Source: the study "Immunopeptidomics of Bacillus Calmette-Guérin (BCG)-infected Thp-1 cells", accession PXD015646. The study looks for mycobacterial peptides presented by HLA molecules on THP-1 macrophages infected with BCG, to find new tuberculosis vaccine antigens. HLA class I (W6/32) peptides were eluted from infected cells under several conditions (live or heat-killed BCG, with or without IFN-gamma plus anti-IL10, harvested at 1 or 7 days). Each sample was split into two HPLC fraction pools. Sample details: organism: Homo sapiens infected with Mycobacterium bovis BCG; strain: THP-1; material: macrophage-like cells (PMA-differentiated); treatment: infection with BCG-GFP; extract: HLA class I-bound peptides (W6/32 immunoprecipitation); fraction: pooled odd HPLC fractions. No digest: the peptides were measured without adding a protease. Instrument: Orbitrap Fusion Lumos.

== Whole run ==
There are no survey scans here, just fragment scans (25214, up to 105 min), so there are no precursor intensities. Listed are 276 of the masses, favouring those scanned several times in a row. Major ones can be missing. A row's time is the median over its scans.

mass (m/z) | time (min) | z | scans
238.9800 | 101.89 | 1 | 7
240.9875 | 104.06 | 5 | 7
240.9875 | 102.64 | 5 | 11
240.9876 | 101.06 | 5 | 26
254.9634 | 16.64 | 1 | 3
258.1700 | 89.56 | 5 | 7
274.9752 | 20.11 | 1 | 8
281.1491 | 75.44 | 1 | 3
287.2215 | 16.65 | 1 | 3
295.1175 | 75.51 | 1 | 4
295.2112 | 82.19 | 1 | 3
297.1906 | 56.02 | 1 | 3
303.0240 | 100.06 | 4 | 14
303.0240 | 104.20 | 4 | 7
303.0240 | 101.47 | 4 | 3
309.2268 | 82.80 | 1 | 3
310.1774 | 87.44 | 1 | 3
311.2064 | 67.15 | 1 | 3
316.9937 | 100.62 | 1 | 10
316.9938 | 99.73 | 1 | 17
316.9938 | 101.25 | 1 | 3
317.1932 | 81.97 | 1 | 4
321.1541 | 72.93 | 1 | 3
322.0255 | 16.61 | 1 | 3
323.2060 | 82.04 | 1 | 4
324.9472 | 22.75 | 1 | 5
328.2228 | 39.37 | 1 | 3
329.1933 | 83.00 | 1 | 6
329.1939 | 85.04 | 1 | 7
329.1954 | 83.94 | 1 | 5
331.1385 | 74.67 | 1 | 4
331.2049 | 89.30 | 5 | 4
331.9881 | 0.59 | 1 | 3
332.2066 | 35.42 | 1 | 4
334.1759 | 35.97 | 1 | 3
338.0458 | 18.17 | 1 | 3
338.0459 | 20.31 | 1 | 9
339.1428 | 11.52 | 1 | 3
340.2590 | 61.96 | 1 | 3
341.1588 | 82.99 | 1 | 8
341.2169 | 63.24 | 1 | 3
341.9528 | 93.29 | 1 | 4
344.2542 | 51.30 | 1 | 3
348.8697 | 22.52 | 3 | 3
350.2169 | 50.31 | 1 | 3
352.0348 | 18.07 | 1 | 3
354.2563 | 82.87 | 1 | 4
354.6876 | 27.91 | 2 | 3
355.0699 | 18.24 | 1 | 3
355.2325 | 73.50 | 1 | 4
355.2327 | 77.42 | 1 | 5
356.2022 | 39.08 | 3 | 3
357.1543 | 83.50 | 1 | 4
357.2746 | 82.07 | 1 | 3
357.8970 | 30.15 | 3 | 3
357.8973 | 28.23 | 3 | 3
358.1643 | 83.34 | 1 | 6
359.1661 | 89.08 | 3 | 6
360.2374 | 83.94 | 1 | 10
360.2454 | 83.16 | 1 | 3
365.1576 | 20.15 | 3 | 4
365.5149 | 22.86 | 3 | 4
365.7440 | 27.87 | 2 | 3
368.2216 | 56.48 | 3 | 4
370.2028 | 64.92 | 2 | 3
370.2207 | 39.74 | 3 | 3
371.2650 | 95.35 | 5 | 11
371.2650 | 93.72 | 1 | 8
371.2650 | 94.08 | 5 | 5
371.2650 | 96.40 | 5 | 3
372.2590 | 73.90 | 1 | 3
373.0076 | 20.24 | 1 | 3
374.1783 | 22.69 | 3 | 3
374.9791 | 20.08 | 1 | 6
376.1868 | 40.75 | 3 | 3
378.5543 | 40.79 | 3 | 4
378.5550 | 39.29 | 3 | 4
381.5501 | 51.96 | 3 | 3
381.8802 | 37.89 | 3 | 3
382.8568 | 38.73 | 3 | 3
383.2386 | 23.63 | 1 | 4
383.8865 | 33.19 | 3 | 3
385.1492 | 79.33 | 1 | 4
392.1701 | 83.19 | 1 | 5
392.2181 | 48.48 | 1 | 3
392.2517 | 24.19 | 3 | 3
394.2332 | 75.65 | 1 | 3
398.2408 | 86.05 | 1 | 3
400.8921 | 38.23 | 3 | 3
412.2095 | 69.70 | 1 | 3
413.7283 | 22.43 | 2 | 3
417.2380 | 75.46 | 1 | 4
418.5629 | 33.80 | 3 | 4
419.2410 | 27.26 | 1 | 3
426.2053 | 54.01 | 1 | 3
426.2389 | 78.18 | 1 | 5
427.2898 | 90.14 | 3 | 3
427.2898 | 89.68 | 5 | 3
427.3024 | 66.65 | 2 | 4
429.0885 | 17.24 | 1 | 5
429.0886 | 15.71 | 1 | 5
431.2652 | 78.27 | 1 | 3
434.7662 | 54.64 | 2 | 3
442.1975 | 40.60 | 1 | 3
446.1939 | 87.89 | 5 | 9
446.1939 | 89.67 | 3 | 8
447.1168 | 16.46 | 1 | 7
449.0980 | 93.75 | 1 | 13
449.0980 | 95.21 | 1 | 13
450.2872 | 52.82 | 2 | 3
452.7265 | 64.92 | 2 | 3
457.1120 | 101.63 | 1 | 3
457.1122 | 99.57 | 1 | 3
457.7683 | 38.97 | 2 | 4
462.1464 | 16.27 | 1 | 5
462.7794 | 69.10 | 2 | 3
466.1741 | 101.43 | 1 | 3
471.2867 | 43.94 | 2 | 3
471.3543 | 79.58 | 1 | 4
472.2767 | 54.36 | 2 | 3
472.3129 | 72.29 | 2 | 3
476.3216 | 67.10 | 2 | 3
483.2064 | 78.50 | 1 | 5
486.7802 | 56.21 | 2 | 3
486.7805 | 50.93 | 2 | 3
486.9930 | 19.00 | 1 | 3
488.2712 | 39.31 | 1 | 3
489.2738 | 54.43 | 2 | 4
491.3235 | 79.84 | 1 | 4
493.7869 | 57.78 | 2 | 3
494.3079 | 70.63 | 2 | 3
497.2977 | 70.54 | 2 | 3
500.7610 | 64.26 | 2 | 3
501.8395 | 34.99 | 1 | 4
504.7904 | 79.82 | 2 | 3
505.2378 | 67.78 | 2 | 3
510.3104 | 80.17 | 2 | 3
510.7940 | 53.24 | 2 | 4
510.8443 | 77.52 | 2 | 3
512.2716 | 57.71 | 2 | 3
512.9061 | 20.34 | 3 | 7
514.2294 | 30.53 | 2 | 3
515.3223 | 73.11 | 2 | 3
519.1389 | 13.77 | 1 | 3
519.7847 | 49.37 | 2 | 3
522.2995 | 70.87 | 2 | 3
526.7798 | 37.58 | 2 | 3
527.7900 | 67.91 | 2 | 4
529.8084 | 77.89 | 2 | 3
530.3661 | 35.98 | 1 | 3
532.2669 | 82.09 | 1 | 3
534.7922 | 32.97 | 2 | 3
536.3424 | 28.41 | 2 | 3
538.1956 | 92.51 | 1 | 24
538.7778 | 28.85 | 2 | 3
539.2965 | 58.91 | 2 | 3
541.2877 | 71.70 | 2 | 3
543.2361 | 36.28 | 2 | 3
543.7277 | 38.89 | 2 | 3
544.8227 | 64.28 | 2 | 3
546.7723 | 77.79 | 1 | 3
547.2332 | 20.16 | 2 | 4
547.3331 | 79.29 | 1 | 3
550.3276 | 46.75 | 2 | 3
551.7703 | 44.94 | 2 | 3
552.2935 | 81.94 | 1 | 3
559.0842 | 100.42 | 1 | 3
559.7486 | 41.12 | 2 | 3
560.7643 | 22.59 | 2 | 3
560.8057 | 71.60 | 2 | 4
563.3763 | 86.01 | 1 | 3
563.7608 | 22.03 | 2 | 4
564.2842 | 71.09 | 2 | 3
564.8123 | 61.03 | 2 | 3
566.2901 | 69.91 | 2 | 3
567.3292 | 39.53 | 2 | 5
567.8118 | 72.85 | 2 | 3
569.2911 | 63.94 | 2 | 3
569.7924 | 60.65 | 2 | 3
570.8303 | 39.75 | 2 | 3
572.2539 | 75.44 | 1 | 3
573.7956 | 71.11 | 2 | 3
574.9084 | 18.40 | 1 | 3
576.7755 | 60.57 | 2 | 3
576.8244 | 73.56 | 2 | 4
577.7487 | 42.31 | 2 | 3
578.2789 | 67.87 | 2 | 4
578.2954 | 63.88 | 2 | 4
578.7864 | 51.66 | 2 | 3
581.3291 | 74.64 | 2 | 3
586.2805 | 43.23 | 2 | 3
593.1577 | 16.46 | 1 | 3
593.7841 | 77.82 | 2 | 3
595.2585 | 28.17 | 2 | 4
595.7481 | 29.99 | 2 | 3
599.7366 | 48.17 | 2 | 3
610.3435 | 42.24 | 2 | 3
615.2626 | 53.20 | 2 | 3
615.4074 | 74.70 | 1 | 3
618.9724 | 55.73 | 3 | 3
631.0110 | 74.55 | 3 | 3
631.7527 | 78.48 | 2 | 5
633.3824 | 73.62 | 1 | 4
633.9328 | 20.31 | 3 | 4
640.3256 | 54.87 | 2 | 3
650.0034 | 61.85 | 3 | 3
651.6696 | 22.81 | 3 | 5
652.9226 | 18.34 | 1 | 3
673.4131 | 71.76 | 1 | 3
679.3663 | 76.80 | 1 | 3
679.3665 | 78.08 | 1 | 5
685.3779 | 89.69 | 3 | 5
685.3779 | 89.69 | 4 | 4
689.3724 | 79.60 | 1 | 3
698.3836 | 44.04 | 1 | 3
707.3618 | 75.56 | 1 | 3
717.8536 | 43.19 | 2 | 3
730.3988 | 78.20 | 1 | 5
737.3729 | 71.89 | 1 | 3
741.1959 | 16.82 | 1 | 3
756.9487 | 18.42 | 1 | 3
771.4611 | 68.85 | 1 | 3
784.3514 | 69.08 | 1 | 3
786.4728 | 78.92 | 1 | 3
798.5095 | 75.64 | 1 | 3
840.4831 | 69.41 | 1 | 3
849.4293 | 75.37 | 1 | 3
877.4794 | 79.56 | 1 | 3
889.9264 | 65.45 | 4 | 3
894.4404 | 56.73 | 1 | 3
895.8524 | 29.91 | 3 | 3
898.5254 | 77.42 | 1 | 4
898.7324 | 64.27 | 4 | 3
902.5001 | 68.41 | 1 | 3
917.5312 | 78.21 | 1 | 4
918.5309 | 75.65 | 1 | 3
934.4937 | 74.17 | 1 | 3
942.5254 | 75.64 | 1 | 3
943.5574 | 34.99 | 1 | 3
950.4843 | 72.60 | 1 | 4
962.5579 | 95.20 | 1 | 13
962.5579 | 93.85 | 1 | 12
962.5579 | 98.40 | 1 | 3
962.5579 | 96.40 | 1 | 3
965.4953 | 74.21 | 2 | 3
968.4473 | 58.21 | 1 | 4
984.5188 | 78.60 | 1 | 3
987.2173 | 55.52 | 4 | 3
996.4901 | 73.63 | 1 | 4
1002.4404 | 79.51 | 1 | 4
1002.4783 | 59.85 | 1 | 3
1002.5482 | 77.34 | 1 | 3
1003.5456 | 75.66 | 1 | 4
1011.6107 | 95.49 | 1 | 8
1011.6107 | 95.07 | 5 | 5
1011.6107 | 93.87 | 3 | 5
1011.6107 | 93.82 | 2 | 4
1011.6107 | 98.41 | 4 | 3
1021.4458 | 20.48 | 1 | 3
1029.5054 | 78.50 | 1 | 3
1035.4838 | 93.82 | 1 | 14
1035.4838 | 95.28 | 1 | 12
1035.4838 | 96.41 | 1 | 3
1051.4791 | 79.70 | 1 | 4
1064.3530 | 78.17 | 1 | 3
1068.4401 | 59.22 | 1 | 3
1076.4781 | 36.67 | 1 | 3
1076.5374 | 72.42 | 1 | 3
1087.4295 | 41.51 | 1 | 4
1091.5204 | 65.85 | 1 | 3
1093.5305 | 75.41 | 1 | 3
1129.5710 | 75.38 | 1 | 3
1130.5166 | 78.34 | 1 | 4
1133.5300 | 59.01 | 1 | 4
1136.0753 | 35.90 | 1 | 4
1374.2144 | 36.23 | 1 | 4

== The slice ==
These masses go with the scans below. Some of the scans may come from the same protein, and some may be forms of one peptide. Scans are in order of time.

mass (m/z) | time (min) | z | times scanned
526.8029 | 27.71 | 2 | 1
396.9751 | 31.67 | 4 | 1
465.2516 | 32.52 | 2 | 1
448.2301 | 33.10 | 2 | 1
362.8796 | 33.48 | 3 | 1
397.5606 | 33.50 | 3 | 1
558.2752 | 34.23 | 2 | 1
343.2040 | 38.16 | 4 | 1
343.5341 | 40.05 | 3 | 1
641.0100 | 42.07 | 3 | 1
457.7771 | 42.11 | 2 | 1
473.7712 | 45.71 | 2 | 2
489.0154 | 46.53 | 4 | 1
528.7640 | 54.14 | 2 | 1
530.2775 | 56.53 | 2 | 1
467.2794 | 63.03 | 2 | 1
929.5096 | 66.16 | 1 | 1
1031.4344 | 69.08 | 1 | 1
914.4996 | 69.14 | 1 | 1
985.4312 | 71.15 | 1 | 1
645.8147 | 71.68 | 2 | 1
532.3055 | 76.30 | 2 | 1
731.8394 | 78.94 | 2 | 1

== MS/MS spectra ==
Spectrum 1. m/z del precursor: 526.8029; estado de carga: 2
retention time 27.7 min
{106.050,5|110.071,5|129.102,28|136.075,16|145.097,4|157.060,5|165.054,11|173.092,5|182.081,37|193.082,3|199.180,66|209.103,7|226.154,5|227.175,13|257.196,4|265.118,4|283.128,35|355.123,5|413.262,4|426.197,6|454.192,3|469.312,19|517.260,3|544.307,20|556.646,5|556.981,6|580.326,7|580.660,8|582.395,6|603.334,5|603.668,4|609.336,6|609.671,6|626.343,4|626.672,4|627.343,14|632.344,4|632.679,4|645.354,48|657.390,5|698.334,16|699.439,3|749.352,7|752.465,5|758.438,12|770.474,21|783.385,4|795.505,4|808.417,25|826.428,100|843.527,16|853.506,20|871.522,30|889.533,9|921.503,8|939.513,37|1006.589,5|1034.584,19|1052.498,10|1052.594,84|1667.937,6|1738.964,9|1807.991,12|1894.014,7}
Best hit: LIKKDTATY
Reliability: 0.99
Ions assigned:
  136.08 immonium Y
  145.10 int TA-CO
  173.09 int TA
  182.08 y1
  199.18 a2
  227.18 b2
  257.20 int KK
  265.12 y2-H2O
  283.13 y2
  698.33 y6
  699.44 b6
  752.47 b7-H2O
  770.47 b7
  808.42 y7-H2O
  826.43 y7
  843.53 a8
  853.51 b8-H2O
  871.52 b8
  921.50 y8-H2O
  939.51 y8
  1052.59 prec

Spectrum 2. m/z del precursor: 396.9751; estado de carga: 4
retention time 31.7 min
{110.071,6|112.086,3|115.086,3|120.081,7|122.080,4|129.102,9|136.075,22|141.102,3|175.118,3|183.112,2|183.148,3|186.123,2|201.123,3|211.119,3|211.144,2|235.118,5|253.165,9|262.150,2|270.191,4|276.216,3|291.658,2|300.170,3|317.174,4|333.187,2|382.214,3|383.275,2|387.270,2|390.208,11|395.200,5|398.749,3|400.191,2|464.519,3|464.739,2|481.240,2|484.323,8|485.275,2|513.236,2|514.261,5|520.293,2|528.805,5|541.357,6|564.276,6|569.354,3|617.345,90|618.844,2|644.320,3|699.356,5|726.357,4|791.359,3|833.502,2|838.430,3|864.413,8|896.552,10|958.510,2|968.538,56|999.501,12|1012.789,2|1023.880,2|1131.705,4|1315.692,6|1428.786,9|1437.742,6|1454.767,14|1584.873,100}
Best hit: LRLWARGDARGASR
Reliability: 0.99
Ions assigned:
  112.09 immonium R-NH3
  175.12 y1
  253.17 b2-NH3
  262.15 y2
  270.19 b2
  300.17 y6-H2O(2+)
  333.19 y3
  383.28 b3
  390.21 y4
  395.20 y8(2+)
  398.75 b6(2+)
  400.19 int ARGD
  464.74 y9-NH3(2+)
  520.29 b9(2+)
  541.36 a4
  569.35 b4
  617.35 y6
  968.54 b8
  999.50 y10-NH3
  1315.69 y12
  1454.77 y13-NH3
  1584.87 prec

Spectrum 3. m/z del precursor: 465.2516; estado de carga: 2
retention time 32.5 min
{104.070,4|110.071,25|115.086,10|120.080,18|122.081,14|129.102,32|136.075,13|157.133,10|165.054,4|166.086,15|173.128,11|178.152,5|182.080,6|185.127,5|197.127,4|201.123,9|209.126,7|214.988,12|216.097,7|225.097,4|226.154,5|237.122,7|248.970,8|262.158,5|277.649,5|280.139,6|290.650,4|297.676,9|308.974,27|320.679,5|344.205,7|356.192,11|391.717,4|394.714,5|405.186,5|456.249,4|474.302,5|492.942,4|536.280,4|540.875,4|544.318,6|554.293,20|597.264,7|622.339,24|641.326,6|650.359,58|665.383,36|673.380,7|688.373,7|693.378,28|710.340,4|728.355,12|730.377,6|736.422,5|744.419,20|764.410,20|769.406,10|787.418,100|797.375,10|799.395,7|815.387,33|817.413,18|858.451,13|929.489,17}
Best hit: AAHSRGLAF
Reliability: 0.99
Ions assigned:
  110.07 immonium H
  115.09 a2
  120.08 immonium F
  166.09 y1
  237.12 y2
  280.14 b3
  290.65 b6(2+)
  456.25 prec-H2O(2+)
  650.36 y6
  665.38 a7
  693.38 b7
  736.42 a8
  764.41 b8
  769.41 y7-H2O
  787.42 y7
  858.45 y8
  929.49 prec

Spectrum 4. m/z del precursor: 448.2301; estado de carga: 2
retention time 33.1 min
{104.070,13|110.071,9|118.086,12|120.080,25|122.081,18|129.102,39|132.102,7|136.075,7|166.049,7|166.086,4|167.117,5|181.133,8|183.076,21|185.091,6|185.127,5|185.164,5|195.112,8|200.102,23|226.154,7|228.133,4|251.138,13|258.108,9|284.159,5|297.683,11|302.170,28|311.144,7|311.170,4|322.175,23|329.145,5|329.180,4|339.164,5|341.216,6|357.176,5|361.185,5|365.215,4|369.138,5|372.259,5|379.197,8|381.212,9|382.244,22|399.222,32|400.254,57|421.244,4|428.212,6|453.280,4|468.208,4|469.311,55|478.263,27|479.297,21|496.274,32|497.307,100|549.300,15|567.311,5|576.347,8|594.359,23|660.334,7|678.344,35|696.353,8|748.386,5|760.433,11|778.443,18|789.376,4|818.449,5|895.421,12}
Best hit: QAEPAPPSV
Reliability: 0.95
Ions assigned:
  118.09 y1
  183.08 b2-NH3
  200.10 b2
  284.16 y3-H2O
  302.17 y3
  329.15 b3
  381.21 y4-H2O
  399.22 y4
  549.30 y6-H2O
  567.31 y6
  678.34 y7-H2O
  696.35 y7

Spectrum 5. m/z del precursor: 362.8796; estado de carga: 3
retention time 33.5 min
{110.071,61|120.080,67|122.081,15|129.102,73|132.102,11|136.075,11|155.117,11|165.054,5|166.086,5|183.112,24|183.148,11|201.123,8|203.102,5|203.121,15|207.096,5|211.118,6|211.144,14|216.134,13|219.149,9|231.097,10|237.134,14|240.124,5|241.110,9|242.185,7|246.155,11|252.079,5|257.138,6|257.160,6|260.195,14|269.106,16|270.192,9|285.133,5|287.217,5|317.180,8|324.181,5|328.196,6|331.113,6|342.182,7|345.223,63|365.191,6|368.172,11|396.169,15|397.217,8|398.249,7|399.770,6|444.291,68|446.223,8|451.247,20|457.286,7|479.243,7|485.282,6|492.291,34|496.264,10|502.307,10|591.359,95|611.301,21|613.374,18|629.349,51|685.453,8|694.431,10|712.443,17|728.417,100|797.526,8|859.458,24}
Best hit: KVMHFVARV
Reliability: 0.99
Ions assigned:
  110.07 immonium H
  120.08 immonium F
  211.14 b2-NH3
  240.12 b4-NH3(2+)
  241.11 int MH-CO
  257.14 int HF-CO
  257.16 y2-NH3
  269.11 int MH
  285.13 int HF
  328.20 y3-NH3
  342.18 b3-NH3
  345.22 y3
  368.17 int VMH
  444.29 y4
  479.24 b4-NH3
  496.26 b4
  591.36 y5
  728.42 y6
  859.46 y7
Looks chimeric with: RLQSKVLKL/3 at m/z 362.25, with y1 132.10, y2 260.20, b2 270.19, b3 398.25, b4 485.28, b5 613.37, b6 712.44

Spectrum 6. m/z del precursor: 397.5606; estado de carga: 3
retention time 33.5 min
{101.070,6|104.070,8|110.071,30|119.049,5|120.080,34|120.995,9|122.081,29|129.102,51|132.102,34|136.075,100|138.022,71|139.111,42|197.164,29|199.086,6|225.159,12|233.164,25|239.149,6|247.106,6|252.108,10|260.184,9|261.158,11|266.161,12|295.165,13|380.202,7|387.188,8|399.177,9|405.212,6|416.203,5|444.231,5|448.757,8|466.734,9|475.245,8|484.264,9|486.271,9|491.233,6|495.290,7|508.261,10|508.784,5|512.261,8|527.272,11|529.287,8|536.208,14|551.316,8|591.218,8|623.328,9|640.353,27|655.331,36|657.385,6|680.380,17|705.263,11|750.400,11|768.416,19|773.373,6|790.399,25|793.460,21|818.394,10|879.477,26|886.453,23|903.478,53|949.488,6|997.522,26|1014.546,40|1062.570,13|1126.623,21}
Best hit: KLFNHKQYL
Reliability: 0.99
Ions assigned:
  101.07 immonium Q
  110.07 immonium H
  120.08 immonium F
  132.10 y1
  136.08 immonium Y
  225.16 b2-NH3
  295.17 y2
  380.20 int NHK
  399.18 int FNH
  405.21 y3-H2O
  448.76 b7(2+)
  466.73 y7-NH3(2+)
  475.25 y7(2+)
  486.27 b4-NH3
  508.26 int NHKQ
  512.26 int LFNH
  527.27 int FNHK
  551.32 y4
  623.33 b5-NH3
  640.35 b5
  879.48 b7-NH3
  949.49 y7
  1062.57 y8

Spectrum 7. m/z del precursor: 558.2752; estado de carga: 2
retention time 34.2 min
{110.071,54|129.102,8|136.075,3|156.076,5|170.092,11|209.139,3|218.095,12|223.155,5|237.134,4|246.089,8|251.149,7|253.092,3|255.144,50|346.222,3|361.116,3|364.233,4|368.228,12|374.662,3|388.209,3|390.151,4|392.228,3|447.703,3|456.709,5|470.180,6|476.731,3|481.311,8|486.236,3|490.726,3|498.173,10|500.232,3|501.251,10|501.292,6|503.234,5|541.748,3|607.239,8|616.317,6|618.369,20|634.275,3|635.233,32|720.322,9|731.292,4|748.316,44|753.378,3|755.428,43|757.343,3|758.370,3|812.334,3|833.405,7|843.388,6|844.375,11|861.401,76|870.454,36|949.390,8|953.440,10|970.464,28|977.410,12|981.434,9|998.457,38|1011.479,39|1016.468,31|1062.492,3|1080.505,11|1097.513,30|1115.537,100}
Best hit: NMDHHILHV
Reliability: 0.99
Ions assigned:
  110.07 immonium H
  218.10 a2
  223.16 int HI-CO
  237.13 y2-H2O
  246.09 b2
  251.15 int HI
  253.09 int DH
  255.14 y2
  361.12 b3
  364.23 int HIL
  368.23 y3
  374.66 b6(2+)
  388.21 int HHI
  390.15 int DHH
  470.18 a4
  481.31 y4
  490.73 b8-H2O(2+)
  498.17 b4
  501.25 y8(2+)
  501.29 int HHIL
  503.23 int DHHI
  607.24 a5
  618.37 y5
  635.23 b5
  720.32 a6
  731.29 b6-NH3
  748.32 b6
  755.43 y6
  833.41 a7
  843.39 b7-H2O
  844.38 b7-NH3
  861.40 b7
  870.45 y7
  970.46 a8
  981.43 b8-NH3
  998.46 b8
  1115.54 prec

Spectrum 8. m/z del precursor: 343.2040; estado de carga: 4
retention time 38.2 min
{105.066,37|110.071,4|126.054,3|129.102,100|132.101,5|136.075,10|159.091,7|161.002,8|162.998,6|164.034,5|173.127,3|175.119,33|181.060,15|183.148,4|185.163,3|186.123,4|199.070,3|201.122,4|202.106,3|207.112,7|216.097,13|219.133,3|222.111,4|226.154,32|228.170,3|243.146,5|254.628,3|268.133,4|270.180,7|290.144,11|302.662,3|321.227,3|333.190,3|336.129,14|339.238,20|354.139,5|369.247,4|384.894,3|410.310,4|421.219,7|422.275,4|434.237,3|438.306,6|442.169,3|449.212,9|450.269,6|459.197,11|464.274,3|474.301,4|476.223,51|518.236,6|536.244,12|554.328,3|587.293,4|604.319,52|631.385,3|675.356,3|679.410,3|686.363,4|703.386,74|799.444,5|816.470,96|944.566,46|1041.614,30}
Best hit: LSQPKIVKWDR
Reliability: 0.99
Ions assigned:
  159.09 immonium W
  173.13 a2
  175.12 y1
  201.12 b2
  216.10 int SQ
  226.15 int PK
  228.17 int VK
  290.14 y2
  302.66 y4(2+)
  339.24 int PKI
  438.31 int PKIV
  459.20 y3-NH3
  464.27 y7-NH3(2+)
  476.22 y3
  554.33 b5
  587.29 y4-NH3
  604.32 y4
  686.36 y5-NH3
  703.39 y5
  799.44 y6-NH3
  816.47 y6
  944.57 y7
  1041.61 y8

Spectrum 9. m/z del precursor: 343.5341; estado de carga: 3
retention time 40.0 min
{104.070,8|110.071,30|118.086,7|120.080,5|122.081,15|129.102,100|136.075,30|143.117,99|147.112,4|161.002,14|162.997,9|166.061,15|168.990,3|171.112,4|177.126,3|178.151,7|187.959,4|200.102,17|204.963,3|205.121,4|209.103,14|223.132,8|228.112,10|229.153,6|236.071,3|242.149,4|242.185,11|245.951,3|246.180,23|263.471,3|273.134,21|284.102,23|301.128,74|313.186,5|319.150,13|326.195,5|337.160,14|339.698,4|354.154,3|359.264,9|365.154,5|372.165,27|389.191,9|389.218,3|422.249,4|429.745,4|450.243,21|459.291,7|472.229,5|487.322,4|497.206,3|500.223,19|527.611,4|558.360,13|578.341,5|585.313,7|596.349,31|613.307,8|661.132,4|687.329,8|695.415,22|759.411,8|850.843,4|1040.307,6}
Best hit: GLYHAQLKV
Reliability: 0.99
Ions assigned:
  110.07 immonium H
  118.09 y1
  136.08 immonium Y
  143.12 a2
  171.11 b2
  229.15 y2-NH3
  246.18 y2
  313.19 int AQL
  337.16 int HAQ
  339.70 y6-NH3(2+)
  359.26 y3
  372.17 int YHA
  429.75 y7(2+)
  450.24 int HAQL
  487.32 y4
  500.22 int YHAQ
  558.36 y5
  695.42 y6

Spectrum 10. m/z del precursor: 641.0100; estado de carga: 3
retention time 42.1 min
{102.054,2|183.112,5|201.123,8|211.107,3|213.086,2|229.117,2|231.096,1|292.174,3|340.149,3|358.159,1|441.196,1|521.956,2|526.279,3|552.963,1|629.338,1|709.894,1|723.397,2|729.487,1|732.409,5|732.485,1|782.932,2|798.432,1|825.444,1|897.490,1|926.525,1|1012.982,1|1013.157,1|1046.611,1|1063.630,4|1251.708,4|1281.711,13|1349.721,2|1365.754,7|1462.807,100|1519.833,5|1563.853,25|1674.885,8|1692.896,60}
Best hit: EVETPNSTPPRRVQTPL
Reliability: 0.90
Ions assigned:
  102.05 a1
  201.12 a2
  211.11 b2-H2O
  213.09 int ET-H2O
  229.12 b2
  231.10 int ET
  340.15 b3-H2O
  358.16 b3
  441.20 b4-H2O
  521.96 y14(3+)
  723.40 y13-NH3(2+)
  1046.61 y9-NH3
  1063.63 y9
  1251.71 y11
  1365.75 y12
  1462.81 y13
  1563.85 y14

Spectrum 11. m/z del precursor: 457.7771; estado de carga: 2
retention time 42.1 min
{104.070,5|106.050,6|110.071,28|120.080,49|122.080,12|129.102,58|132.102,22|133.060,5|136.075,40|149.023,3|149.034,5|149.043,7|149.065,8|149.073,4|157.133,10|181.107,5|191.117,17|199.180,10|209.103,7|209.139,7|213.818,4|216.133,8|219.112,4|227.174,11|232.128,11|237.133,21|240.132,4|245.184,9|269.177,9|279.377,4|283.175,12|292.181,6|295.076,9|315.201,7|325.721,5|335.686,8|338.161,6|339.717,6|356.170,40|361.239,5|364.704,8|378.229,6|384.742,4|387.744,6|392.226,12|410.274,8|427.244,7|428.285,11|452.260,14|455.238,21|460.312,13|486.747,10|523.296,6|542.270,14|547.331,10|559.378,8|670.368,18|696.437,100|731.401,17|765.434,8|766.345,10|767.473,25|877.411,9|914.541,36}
Best hit: FAHVSKLL
Reliability: 0.99
Ions assigned:
  110.07 immonium H
  120.08 immonium F
  132.10 y1
  181.11 int AH-CO
  191.12 a2
  209.10 int AH
  209.14 int HV-CO
  216.13 int SK
  219.11 b2
  227.17 y2-H2O
  237.13 int HV
  245.18 y2
  315.20 int VSK
  335.69 b6(2+)
  338.16 b3-H2O
  339.72 y6-H2O(2+)
  356.17 b3
  392.23 b7(2+)
  427.24 a4
  428.29 int VSKL
  452.26 int HVSK
  455.24 b4
  460.31 y4
  542.27 b5
  559.38 y5
  670.37 b6
  696.44 y6
  765.43 b7-H2O
  767.47 y7
  914.54 prec

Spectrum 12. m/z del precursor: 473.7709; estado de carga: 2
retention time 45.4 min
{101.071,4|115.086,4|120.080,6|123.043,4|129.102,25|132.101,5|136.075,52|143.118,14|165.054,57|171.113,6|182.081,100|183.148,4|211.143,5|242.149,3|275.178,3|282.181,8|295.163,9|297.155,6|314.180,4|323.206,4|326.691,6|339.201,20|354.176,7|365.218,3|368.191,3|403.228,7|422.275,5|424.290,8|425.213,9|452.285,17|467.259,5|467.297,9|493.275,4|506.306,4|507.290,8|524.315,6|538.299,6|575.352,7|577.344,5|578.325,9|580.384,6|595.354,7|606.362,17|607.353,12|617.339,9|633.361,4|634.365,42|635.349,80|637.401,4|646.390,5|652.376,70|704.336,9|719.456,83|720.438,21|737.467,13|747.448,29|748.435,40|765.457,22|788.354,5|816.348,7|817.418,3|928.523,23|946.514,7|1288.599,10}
Best hit: QGKPLAGIY
Reliability: 0.99
Ions assigned:
  101.07 a1
  136.08 immonium Y
  143.12 int GI-CO
  171.11 int GI
  182.08 y1
  183.15 int PL-CO
  211.14 int PL
  242.15 int LAG
  282.18 int PLA
  295.16 y2
  297.16 b3-NH3
  314.18 b3
  326.69 b7(2+)
  339.20 int PLAG
  452.29 int PLAGI
  506.31 b5-H2O
  507.29 b5-NH3
  524.32 b5
  577.34 b6-H2O
  578.33 b6-NH3
  595.35 b6
  633.36 y6
  634.37 b7-H2O
  635.35 b7-NH3
  652.38 b7
  737.47 a8
  747.45 b8-H2O
  748.44 b8-NH3
  765.46 b8

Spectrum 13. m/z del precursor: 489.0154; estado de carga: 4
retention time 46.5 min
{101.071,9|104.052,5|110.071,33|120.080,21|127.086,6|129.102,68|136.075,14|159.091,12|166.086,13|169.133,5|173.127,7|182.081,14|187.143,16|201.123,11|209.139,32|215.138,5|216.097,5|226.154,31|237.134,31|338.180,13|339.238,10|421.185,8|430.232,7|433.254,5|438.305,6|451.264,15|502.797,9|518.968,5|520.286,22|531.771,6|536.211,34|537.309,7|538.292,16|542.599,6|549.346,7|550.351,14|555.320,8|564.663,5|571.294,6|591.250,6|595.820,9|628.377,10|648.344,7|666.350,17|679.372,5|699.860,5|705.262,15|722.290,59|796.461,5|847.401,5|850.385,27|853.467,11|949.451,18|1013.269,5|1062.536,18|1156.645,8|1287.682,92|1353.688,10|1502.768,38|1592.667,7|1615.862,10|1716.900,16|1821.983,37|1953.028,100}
Best hit: HVTLSQPKIVKWDRDM
Reliability: 0.99
Ions assigned:
  101.07 immonium Q
  104.05 immonium M
  110.07 immonium H
  159.09 immonium W
  173.13 int VT-CO
  187.14 int TL-CO
  201.12 int VT
  209.14 a2
  215.14 int TL
  216.10 int SQ
  226.15 int PK
  237.13 b2
  338.18 b3
  339.24 int PKI
  421.19 y3
  433.25 b4-H2O
  438.31 int PKIV
  451.26 b4
  502.80 b9(2+)
  520.29 b5-H2O
  531.77 y8(2+)
  536.21 y4
  538.29 b5
  595.82 y9(2+)
  648.34 b6-H2O
  666.35 b6
  699.86 y11-NH3(2+)
  705.26 y5-NH3
  722.29 y5
  850.39 y6
  949.45 y7
  1062.54 y8
  1287.68 y10
  1502.77 y12
  1615.86 y13
  1716.90 y14
  1953.03 prec

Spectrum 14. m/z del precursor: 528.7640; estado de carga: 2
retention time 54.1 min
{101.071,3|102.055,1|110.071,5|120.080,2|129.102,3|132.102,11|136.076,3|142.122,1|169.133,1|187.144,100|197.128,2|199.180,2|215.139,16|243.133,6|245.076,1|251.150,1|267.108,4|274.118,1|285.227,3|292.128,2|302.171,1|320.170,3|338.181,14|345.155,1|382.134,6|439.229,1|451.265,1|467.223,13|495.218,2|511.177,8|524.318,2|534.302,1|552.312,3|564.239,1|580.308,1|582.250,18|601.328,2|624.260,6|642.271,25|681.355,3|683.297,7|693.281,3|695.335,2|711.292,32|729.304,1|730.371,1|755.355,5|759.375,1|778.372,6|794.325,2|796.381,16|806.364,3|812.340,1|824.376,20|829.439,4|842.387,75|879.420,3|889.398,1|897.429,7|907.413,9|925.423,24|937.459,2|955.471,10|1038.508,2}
Best hit: TLSLHEDEL
Reliability: 0.99
Ions assigned:
  102.06 immonium E
  110.07 immonium H
  132.10 y1
  187.14 a2
  197.13 b2-H2O
  215.14 b2
  243.13 y2-H2O
  245.08 int ED
  251.15 int LH
  267.11 int HE
  302.17 b3
  320.17 int SLH-H2O
  338.18 int SLH
  382.13 int HED
  451.27 int LSLH
  467.22 int SLHE
  495.22 int LHED
  511.18 int HEDE
  524.32 a5
  534.30 b5-H2O
  552.31 b5
  624.26 y5-H2O
  642.27 y5
  681.36 b6
  755.36 y6
  778.37 b7-H2O
  796.38 b7
  824.38 y7-H2O
  842.39 y7
  897.43 a8
  907.41 b8-H2O
  925.42 b8
  937.46 y8-H2O
  955.47 y8

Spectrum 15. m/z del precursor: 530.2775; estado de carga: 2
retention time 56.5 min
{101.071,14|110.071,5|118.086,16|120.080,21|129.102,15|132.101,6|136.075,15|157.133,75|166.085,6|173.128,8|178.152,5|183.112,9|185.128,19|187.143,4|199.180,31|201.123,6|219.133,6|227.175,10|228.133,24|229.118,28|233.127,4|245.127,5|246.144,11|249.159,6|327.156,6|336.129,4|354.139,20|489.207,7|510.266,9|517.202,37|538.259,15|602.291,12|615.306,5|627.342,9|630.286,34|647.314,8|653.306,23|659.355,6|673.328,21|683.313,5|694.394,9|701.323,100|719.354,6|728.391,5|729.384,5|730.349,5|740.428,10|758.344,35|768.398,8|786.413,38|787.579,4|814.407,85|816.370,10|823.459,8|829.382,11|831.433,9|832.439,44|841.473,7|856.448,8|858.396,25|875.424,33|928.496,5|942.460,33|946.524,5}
Best hit: AITDHYIQV
Reliability: 0.95
Ions assigned:
  101.07 immonium Q
  110.07 immonium H
  118.09 y1
  136.08 immonium Y
  157.13 a2
  185.13 b2
  228.13 y2-H2O
  229.12 y2-NH3
  246.14 y2
  336.13 int TDH-H2O
  354.14 int TDH
  510.27 a5
  517.20 int TDHY
  538.26 b5
  659.36 y5
  673.33 a6
  683.31 b6-H2O
  701.32 b6
  786.41 a7
  814.41 b7
  858.40 y7-NH3
  875.42 y7
  942.46 b8

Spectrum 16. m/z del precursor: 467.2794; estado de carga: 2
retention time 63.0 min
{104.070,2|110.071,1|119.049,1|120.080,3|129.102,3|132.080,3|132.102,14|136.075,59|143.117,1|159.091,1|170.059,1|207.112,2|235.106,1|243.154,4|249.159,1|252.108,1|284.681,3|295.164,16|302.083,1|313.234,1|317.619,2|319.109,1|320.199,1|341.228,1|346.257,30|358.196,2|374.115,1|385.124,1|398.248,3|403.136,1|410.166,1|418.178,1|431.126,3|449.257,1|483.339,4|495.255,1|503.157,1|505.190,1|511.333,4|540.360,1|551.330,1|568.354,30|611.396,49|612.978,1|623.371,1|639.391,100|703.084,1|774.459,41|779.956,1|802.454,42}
Best hit: RAIGIGAYL
Reliability: 0.99
Ions assigned:
  132.10 y1
  136.08 immonium Y
  207.11 int AY-CO
  235.11 int AY
  284.68 b6(2+)
  295.16 y2
  313.23 a3
  320.20 b7(2+)
  341.23 b3
  398.25 b4
  483.34 a5
  511.33 b5
  540.36 a6
  551.33 b6-NH3
  568.35 b6
  611.40 a7
  639.39 b7
  774.46 a8
  802.45 b8

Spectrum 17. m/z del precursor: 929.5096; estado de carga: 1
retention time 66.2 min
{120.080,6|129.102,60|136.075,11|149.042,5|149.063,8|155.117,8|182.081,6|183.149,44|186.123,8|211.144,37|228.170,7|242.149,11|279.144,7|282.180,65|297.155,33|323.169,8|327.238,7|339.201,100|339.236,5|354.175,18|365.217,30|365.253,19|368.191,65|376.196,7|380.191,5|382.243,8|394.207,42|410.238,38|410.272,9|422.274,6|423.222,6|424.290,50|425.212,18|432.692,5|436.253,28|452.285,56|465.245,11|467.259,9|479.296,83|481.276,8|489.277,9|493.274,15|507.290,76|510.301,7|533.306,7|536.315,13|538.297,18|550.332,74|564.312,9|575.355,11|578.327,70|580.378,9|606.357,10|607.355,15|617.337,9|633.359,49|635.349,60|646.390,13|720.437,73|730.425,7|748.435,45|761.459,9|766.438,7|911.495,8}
Compared with scan 12, the neutral mass is about 17.02 Da lighter. Recurring here: that scan's y1 and y6. Moved by the same mass: scan 12's b3 to 297.16, b5 to 507.29, b6 to 578.33, b7 to 635.35, b8 to 748.44.
Best hit: [-17.0265]-QGKPLAGIY
Reliability: 0.99
Ions assigned:
  136.08 immonium Y
  182.08 y1
  242.15 int LAG
  282.18 int PLA
  297.16 b3
  339.20 int PLAG
  339.24 int KPL
  376.20 b4-H2O
  394.21 b4
  410.27 int KPLA
  423.22 y4
  452.29 int PLAGI
  479.30 a5
  489.28 b5-H2O
  507.29 b5
  550.33 a6
  578.33 b6
  607.36 a7
  617.34 b7-H2O
  633.36 y6
  635.35 b7
  720.44 a8
  730.43 b8-H2O
  748.44 b8
  761.46 y7
  911.50 prec-H2O

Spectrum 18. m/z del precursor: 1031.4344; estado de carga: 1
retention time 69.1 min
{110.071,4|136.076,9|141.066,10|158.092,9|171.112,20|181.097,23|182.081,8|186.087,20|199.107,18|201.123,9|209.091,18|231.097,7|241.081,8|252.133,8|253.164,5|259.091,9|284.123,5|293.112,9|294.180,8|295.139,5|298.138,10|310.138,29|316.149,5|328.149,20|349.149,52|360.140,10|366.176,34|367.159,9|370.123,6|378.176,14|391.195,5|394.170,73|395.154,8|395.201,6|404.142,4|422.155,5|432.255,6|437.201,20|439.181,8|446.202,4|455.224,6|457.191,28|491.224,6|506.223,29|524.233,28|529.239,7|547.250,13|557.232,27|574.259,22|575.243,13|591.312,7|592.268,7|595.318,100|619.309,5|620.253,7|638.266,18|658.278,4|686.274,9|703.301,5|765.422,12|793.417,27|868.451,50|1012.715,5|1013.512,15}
Best hit: [-17.0265]-QPANPTEEY
Reliability: 0.99
Ions assigned:
  136.08 immonium Y
  181.10 a2
  182.08 y1
  209.09 b2
  252.13 a3
  293.11 y2-H2O
  310.14 int PTE-H2O
  328.15 int PTE
  360.14 int TEE
  366.18 a4
  394.17 b4
  422.16 y3-H2O
  457.19 int PTEE
  491.22 b5
  574.26 b6-H2O
  575.24 b6-NH3
  592.27 b6
  620.25 y5-H2O
  638.27 y5
  703.30 b7-H2O

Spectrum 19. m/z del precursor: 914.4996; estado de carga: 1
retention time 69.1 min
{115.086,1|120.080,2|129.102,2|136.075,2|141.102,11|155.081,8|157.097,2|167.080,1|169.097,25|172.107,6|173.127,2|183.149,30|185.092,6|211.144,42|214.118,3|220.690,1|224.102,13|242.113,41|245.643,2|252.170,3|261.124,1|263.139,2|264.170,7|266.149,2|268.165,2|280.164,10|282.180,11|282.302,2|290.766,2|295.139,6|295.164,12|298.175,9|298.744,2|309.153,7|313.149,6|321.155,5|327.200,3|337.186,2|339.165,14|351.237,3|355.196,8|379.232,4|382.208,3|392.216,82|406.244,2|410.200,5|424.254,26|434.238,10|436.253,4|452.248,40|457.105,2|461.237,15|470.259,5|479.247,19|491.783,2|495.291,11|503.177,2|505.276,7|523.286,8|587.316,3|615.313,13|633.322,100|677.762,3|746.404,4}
Best hit: APIPGSPLY
Reliability: 0.99
Ions assigned:
  136.08 immonium Y
  141.10 a2
  155.08 int PG
  157.10 int SP-CO
  167.08 int SP-H2O
  169.10 b2
  183.15 int PI-CO
  185.09 int SP
  211.14 int PI
  224.10 int PGS-H2O
  242.11 int PGS
  268.17 int IPG
  280.16 int SPL-H2O
  282.18 b3
  295.16 y2
  298.18 int SPL
  339.17 int PGSP
  351.24 a4
  355.20 int IPGS
  379.23 b4
  392.22 y3
  436.25 b5
  452.25 int PIPGS
  461.24 y4-H2O
  479.25 y4
  495.29 a6
  505.28 b6-H2O
  523.29 b6
  615.31 y6-H2O
  633.32 y6
  746.40 y7

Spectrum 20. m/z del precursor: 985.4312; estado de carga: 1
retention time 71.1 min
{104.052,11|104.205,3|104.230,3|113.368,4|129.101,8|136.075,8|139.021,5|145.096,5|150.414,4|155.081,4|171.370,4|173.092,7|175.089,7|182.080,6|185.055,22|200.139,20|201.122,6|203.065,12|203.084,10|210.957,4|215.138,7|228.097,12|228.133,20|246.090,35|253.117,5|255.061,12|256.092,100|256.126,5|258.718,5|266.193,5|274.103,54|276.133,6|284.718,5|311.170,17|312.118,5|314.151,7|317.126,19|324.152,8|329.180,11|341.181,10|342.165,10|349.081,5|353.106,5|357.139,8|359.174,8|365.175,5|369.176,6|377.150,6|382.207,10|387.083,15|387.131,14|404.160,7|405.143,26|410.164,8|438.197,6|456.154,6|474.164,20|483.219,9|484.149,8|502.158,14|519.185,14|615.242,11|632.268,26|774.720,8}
Best hit: DSAMNITAY
Reliability: 0.99
Ions assigned:
  104.05 immonium M
  136.08 immonium Y
  182.08 y1
  203.07 b2
  253.12 y2
  274.10 b3
  311.17 int NIT-H2O
  317.13 int AMN
  329.18 int NIT
  359.17 int MNI
  377.15 a4
  387.13 b4-H2O
  404.16 int SAMN
  405.14 b4
  502.16 b5-NH3
  519.19 b5
  615.24 b6-NH3
  632.27 b6

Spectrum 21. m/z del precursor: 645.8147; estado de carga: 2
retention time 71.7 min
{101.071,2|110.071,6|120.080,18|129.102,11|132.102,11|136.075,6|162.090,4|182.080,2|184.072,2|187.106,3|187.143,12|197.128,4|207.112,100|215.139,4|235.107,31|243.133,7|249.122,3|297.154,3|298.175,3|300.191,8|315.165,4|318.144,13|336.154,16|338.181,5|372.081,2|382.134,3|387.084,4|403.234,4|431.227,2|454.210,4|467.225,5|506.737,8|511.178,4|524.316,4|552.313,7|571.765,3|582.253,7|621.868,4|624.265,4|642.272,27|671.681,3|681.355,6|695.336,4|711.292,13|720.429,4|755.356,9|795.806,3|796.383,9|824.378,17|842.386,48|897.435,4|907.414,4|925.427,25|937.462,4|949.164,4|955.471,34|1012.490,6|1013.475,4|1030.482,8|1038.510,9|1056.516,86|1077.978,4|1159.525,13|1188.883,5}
Compared with scan 14, the neutral mass is about 234.10 Da heavier. The peaks in common include scan 14's y1, y5, y6, y7 and y8. Moved by the same mass: that scan's b7 to 1030.48 (b9 here), b8 to 1159.53 (b10 here).
Best hit: SFTLSLHEDEL
Reliability: 0.99
Ions assigned:
  110.07 immonium H
  120.08 immonium F
  132.10 y1
  187.14 int TL-CO
  197.13 int TL-H2O
  207.11 a2
  215.14 int TL
  235.11 b2
  243.13 y2-H2O
  249.12 int FT
  318.14 b3-H2O
  336.15 b3
  338.18 int SLH
  382.13 int HED
  431.23 b4-H2O
  467.23 int SLHE
  506.74 b9-H2O(2+)
  511.18 int HEDE
  624.27 y5-H2O
  642.27 y5
  755.36 y6
  824.38 y7-H2O
  842.39 y7
  937.46 y8-H2O
  955.47 y8
  1030.48 b9
  1038.51 y9-H2O
  1056.52 y9
  1159.53 b10

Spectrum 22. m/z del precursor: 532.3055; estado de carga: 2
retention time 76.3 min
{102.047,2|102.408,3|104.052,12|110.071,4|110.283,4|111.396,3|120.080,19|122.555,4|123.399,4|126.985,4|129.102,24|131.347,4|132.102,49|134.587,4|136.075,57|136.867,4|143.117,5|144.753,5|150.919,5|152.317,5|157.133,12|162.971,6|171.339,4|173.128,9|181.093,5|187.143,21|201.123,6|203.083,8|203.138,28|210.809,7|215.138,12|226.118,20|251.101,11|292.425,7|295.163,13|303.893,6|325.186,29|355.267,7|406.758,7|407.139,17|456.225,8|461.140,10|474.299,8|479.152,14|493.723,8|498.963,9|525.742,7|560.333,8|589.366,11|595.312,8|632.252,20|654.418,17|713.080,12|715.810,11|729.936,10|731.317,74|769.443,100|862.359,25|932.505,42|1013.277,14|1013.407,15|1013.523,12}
Best hit: KLLEGLDYL
Reliability: 0.98
Ions assigned:
  132.10 y1
  136.08 immonium Y
  295.16 y2
  355.27 b3
  654.42 b6
  769.44 b7
  932.51 b8

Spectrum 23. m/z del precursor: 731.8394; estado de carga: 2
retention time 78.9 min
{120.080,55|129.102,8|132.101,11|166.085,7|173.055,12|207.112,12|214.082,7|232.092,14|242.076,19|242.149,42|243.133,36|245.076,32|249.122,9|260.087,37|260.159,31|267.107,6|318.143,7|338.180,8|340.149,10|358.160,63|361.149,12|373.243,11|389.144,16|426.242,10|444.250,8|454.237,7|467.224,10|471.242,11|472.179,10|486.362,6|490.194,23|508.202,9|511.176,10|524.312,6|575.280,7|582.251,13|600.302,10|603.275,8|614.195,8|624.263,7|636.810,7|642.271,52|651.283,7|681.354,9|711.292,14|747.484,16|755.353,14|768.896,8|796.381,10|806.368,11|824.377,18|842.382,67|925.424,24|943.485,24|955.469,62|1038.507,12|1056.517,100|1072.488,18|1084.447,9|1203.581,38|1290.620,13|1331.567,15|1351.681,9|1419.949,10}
Relative to scan 21, the neutral mass is about 172.05 Da heavier. Recurring here: that scan's y1, y5, y6, y7, y8 and y9. Moved by the same mass: scan 21's b3 to 508.20 (b5 here), b10 to 1331.57 (b12 here).
Best hit: DGSFTLSLHEDEL
Reliability: 0.99
Ions assigned:
  120.08 immonium F
  132.10 y1
  173.06 b2
  232.09 a3
  242.08 b3-H2O
  243.13 y2-H2O
  245.08 int ED
  249.12 int FT
  260.09 b3
  267.11 int HE
  338.18 int SLH
  358.16 y3-H2O
  389.14 b4-H2O
  467.22 int SLHE
  490.19 b5-H2O
  508.20 b5
  511.18 int HEDE
  603.28 b6-H2O
  624.26 y5-H2O
  636.81 y11-H2O(2+)
  642.27 y5
  755.35 y6
  824.38 y7-H2O
  842.38 y7
  955.47 y8
  1038.51 y9-H2O
  1056.52 y9
  1203.58 y10
  1290.62 y11
  1331.57 b12

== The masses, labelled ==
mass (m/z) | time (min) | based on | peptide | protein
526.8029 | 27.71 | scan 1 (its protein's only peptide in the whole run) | LIKKDTATY | UBR7 (rests on one peptide)
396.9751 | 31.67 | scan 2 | LRLWARGDARGASR | SORL1
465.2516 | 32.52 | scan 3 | AAHSRGLAF | DMRTA2
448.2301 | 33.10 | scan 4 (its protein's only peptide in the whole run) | QAEPAPPSV | Uncharacterized protein (A0A329LS17) (rests on one peptide)
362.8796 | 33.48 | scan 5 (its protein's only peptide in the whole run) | KVMHFVARV | MAGEH1 (rests on one peptide)
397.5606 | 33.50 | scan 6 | KLFNHKQYL | ZNF600 (or a close relative)
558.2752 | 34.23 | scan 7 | NMDHHILHV | PTGS1
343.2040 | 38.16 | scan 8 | LSQPKIVKWDR | B2M
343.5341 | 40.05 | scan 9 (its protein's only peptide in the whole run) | GLYHAQLKV | GOLGB1 (rests on one peptide)
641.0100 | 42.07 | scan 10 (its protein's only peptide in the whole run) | EVETPNSTPPRRVQTPL | SEPTIN9 (rests on one peptide)
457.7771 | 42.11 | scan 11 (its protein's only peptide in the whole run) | FAHVSKLL | MAIP1 (rests on one peptide)
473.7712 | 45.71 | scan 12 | QGKPLAGIY | KMT5A
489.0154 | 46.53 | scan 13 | HVTLSQPKIVKWDRDM | B2M
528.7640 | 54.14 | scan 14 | TLSLHEDEL | GALC
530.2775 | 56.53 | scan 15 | AITDHYIQV | P3H1
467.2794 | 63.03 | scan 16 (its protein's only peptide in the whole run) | RAIGIGAYL | ACACA (or a close relative) (rests on one peptide)
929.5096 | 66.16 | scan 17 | [-17.0265]-QGKPLAGIY | KMT5A
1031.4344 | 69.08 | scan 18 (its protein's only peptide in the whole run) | [-17.0265]-QPANPTEEY | MED21 (rests on one peptide)
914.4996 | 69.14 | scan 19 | APIPGSPLY | EFTUD2
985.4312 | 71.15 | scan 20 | DSAMNITAY | SORL1
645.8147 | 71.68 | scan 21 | SFTLSLHEDEL | GALC
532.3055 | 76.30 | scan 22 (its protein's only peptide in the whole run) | KLLEGLDYL | MID2 (rests on one peptide)
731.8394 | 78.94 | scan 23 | DGSFTLSLHEDEL | GALC

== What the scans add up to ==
- Scans 2 and 20: 2 peptides of Sortilin-related receptor (SORL1, Q92673, Homo sapiens). These scans cover residues 58-71 and 2065-2073 of its 2214 residues.
- Scans 8 and 13: 2 peptides of Beta-2-microglobulin (B2M, P61769, Homo sapiens). These scans cover residues 104-119 of its 119 residues.
- Scans 14, 21 and 23: 3 peptides of Galactocerebrosidase (GALC, P54803, Homo sapiens). These scans cover residues 451-463 of its 685 residues.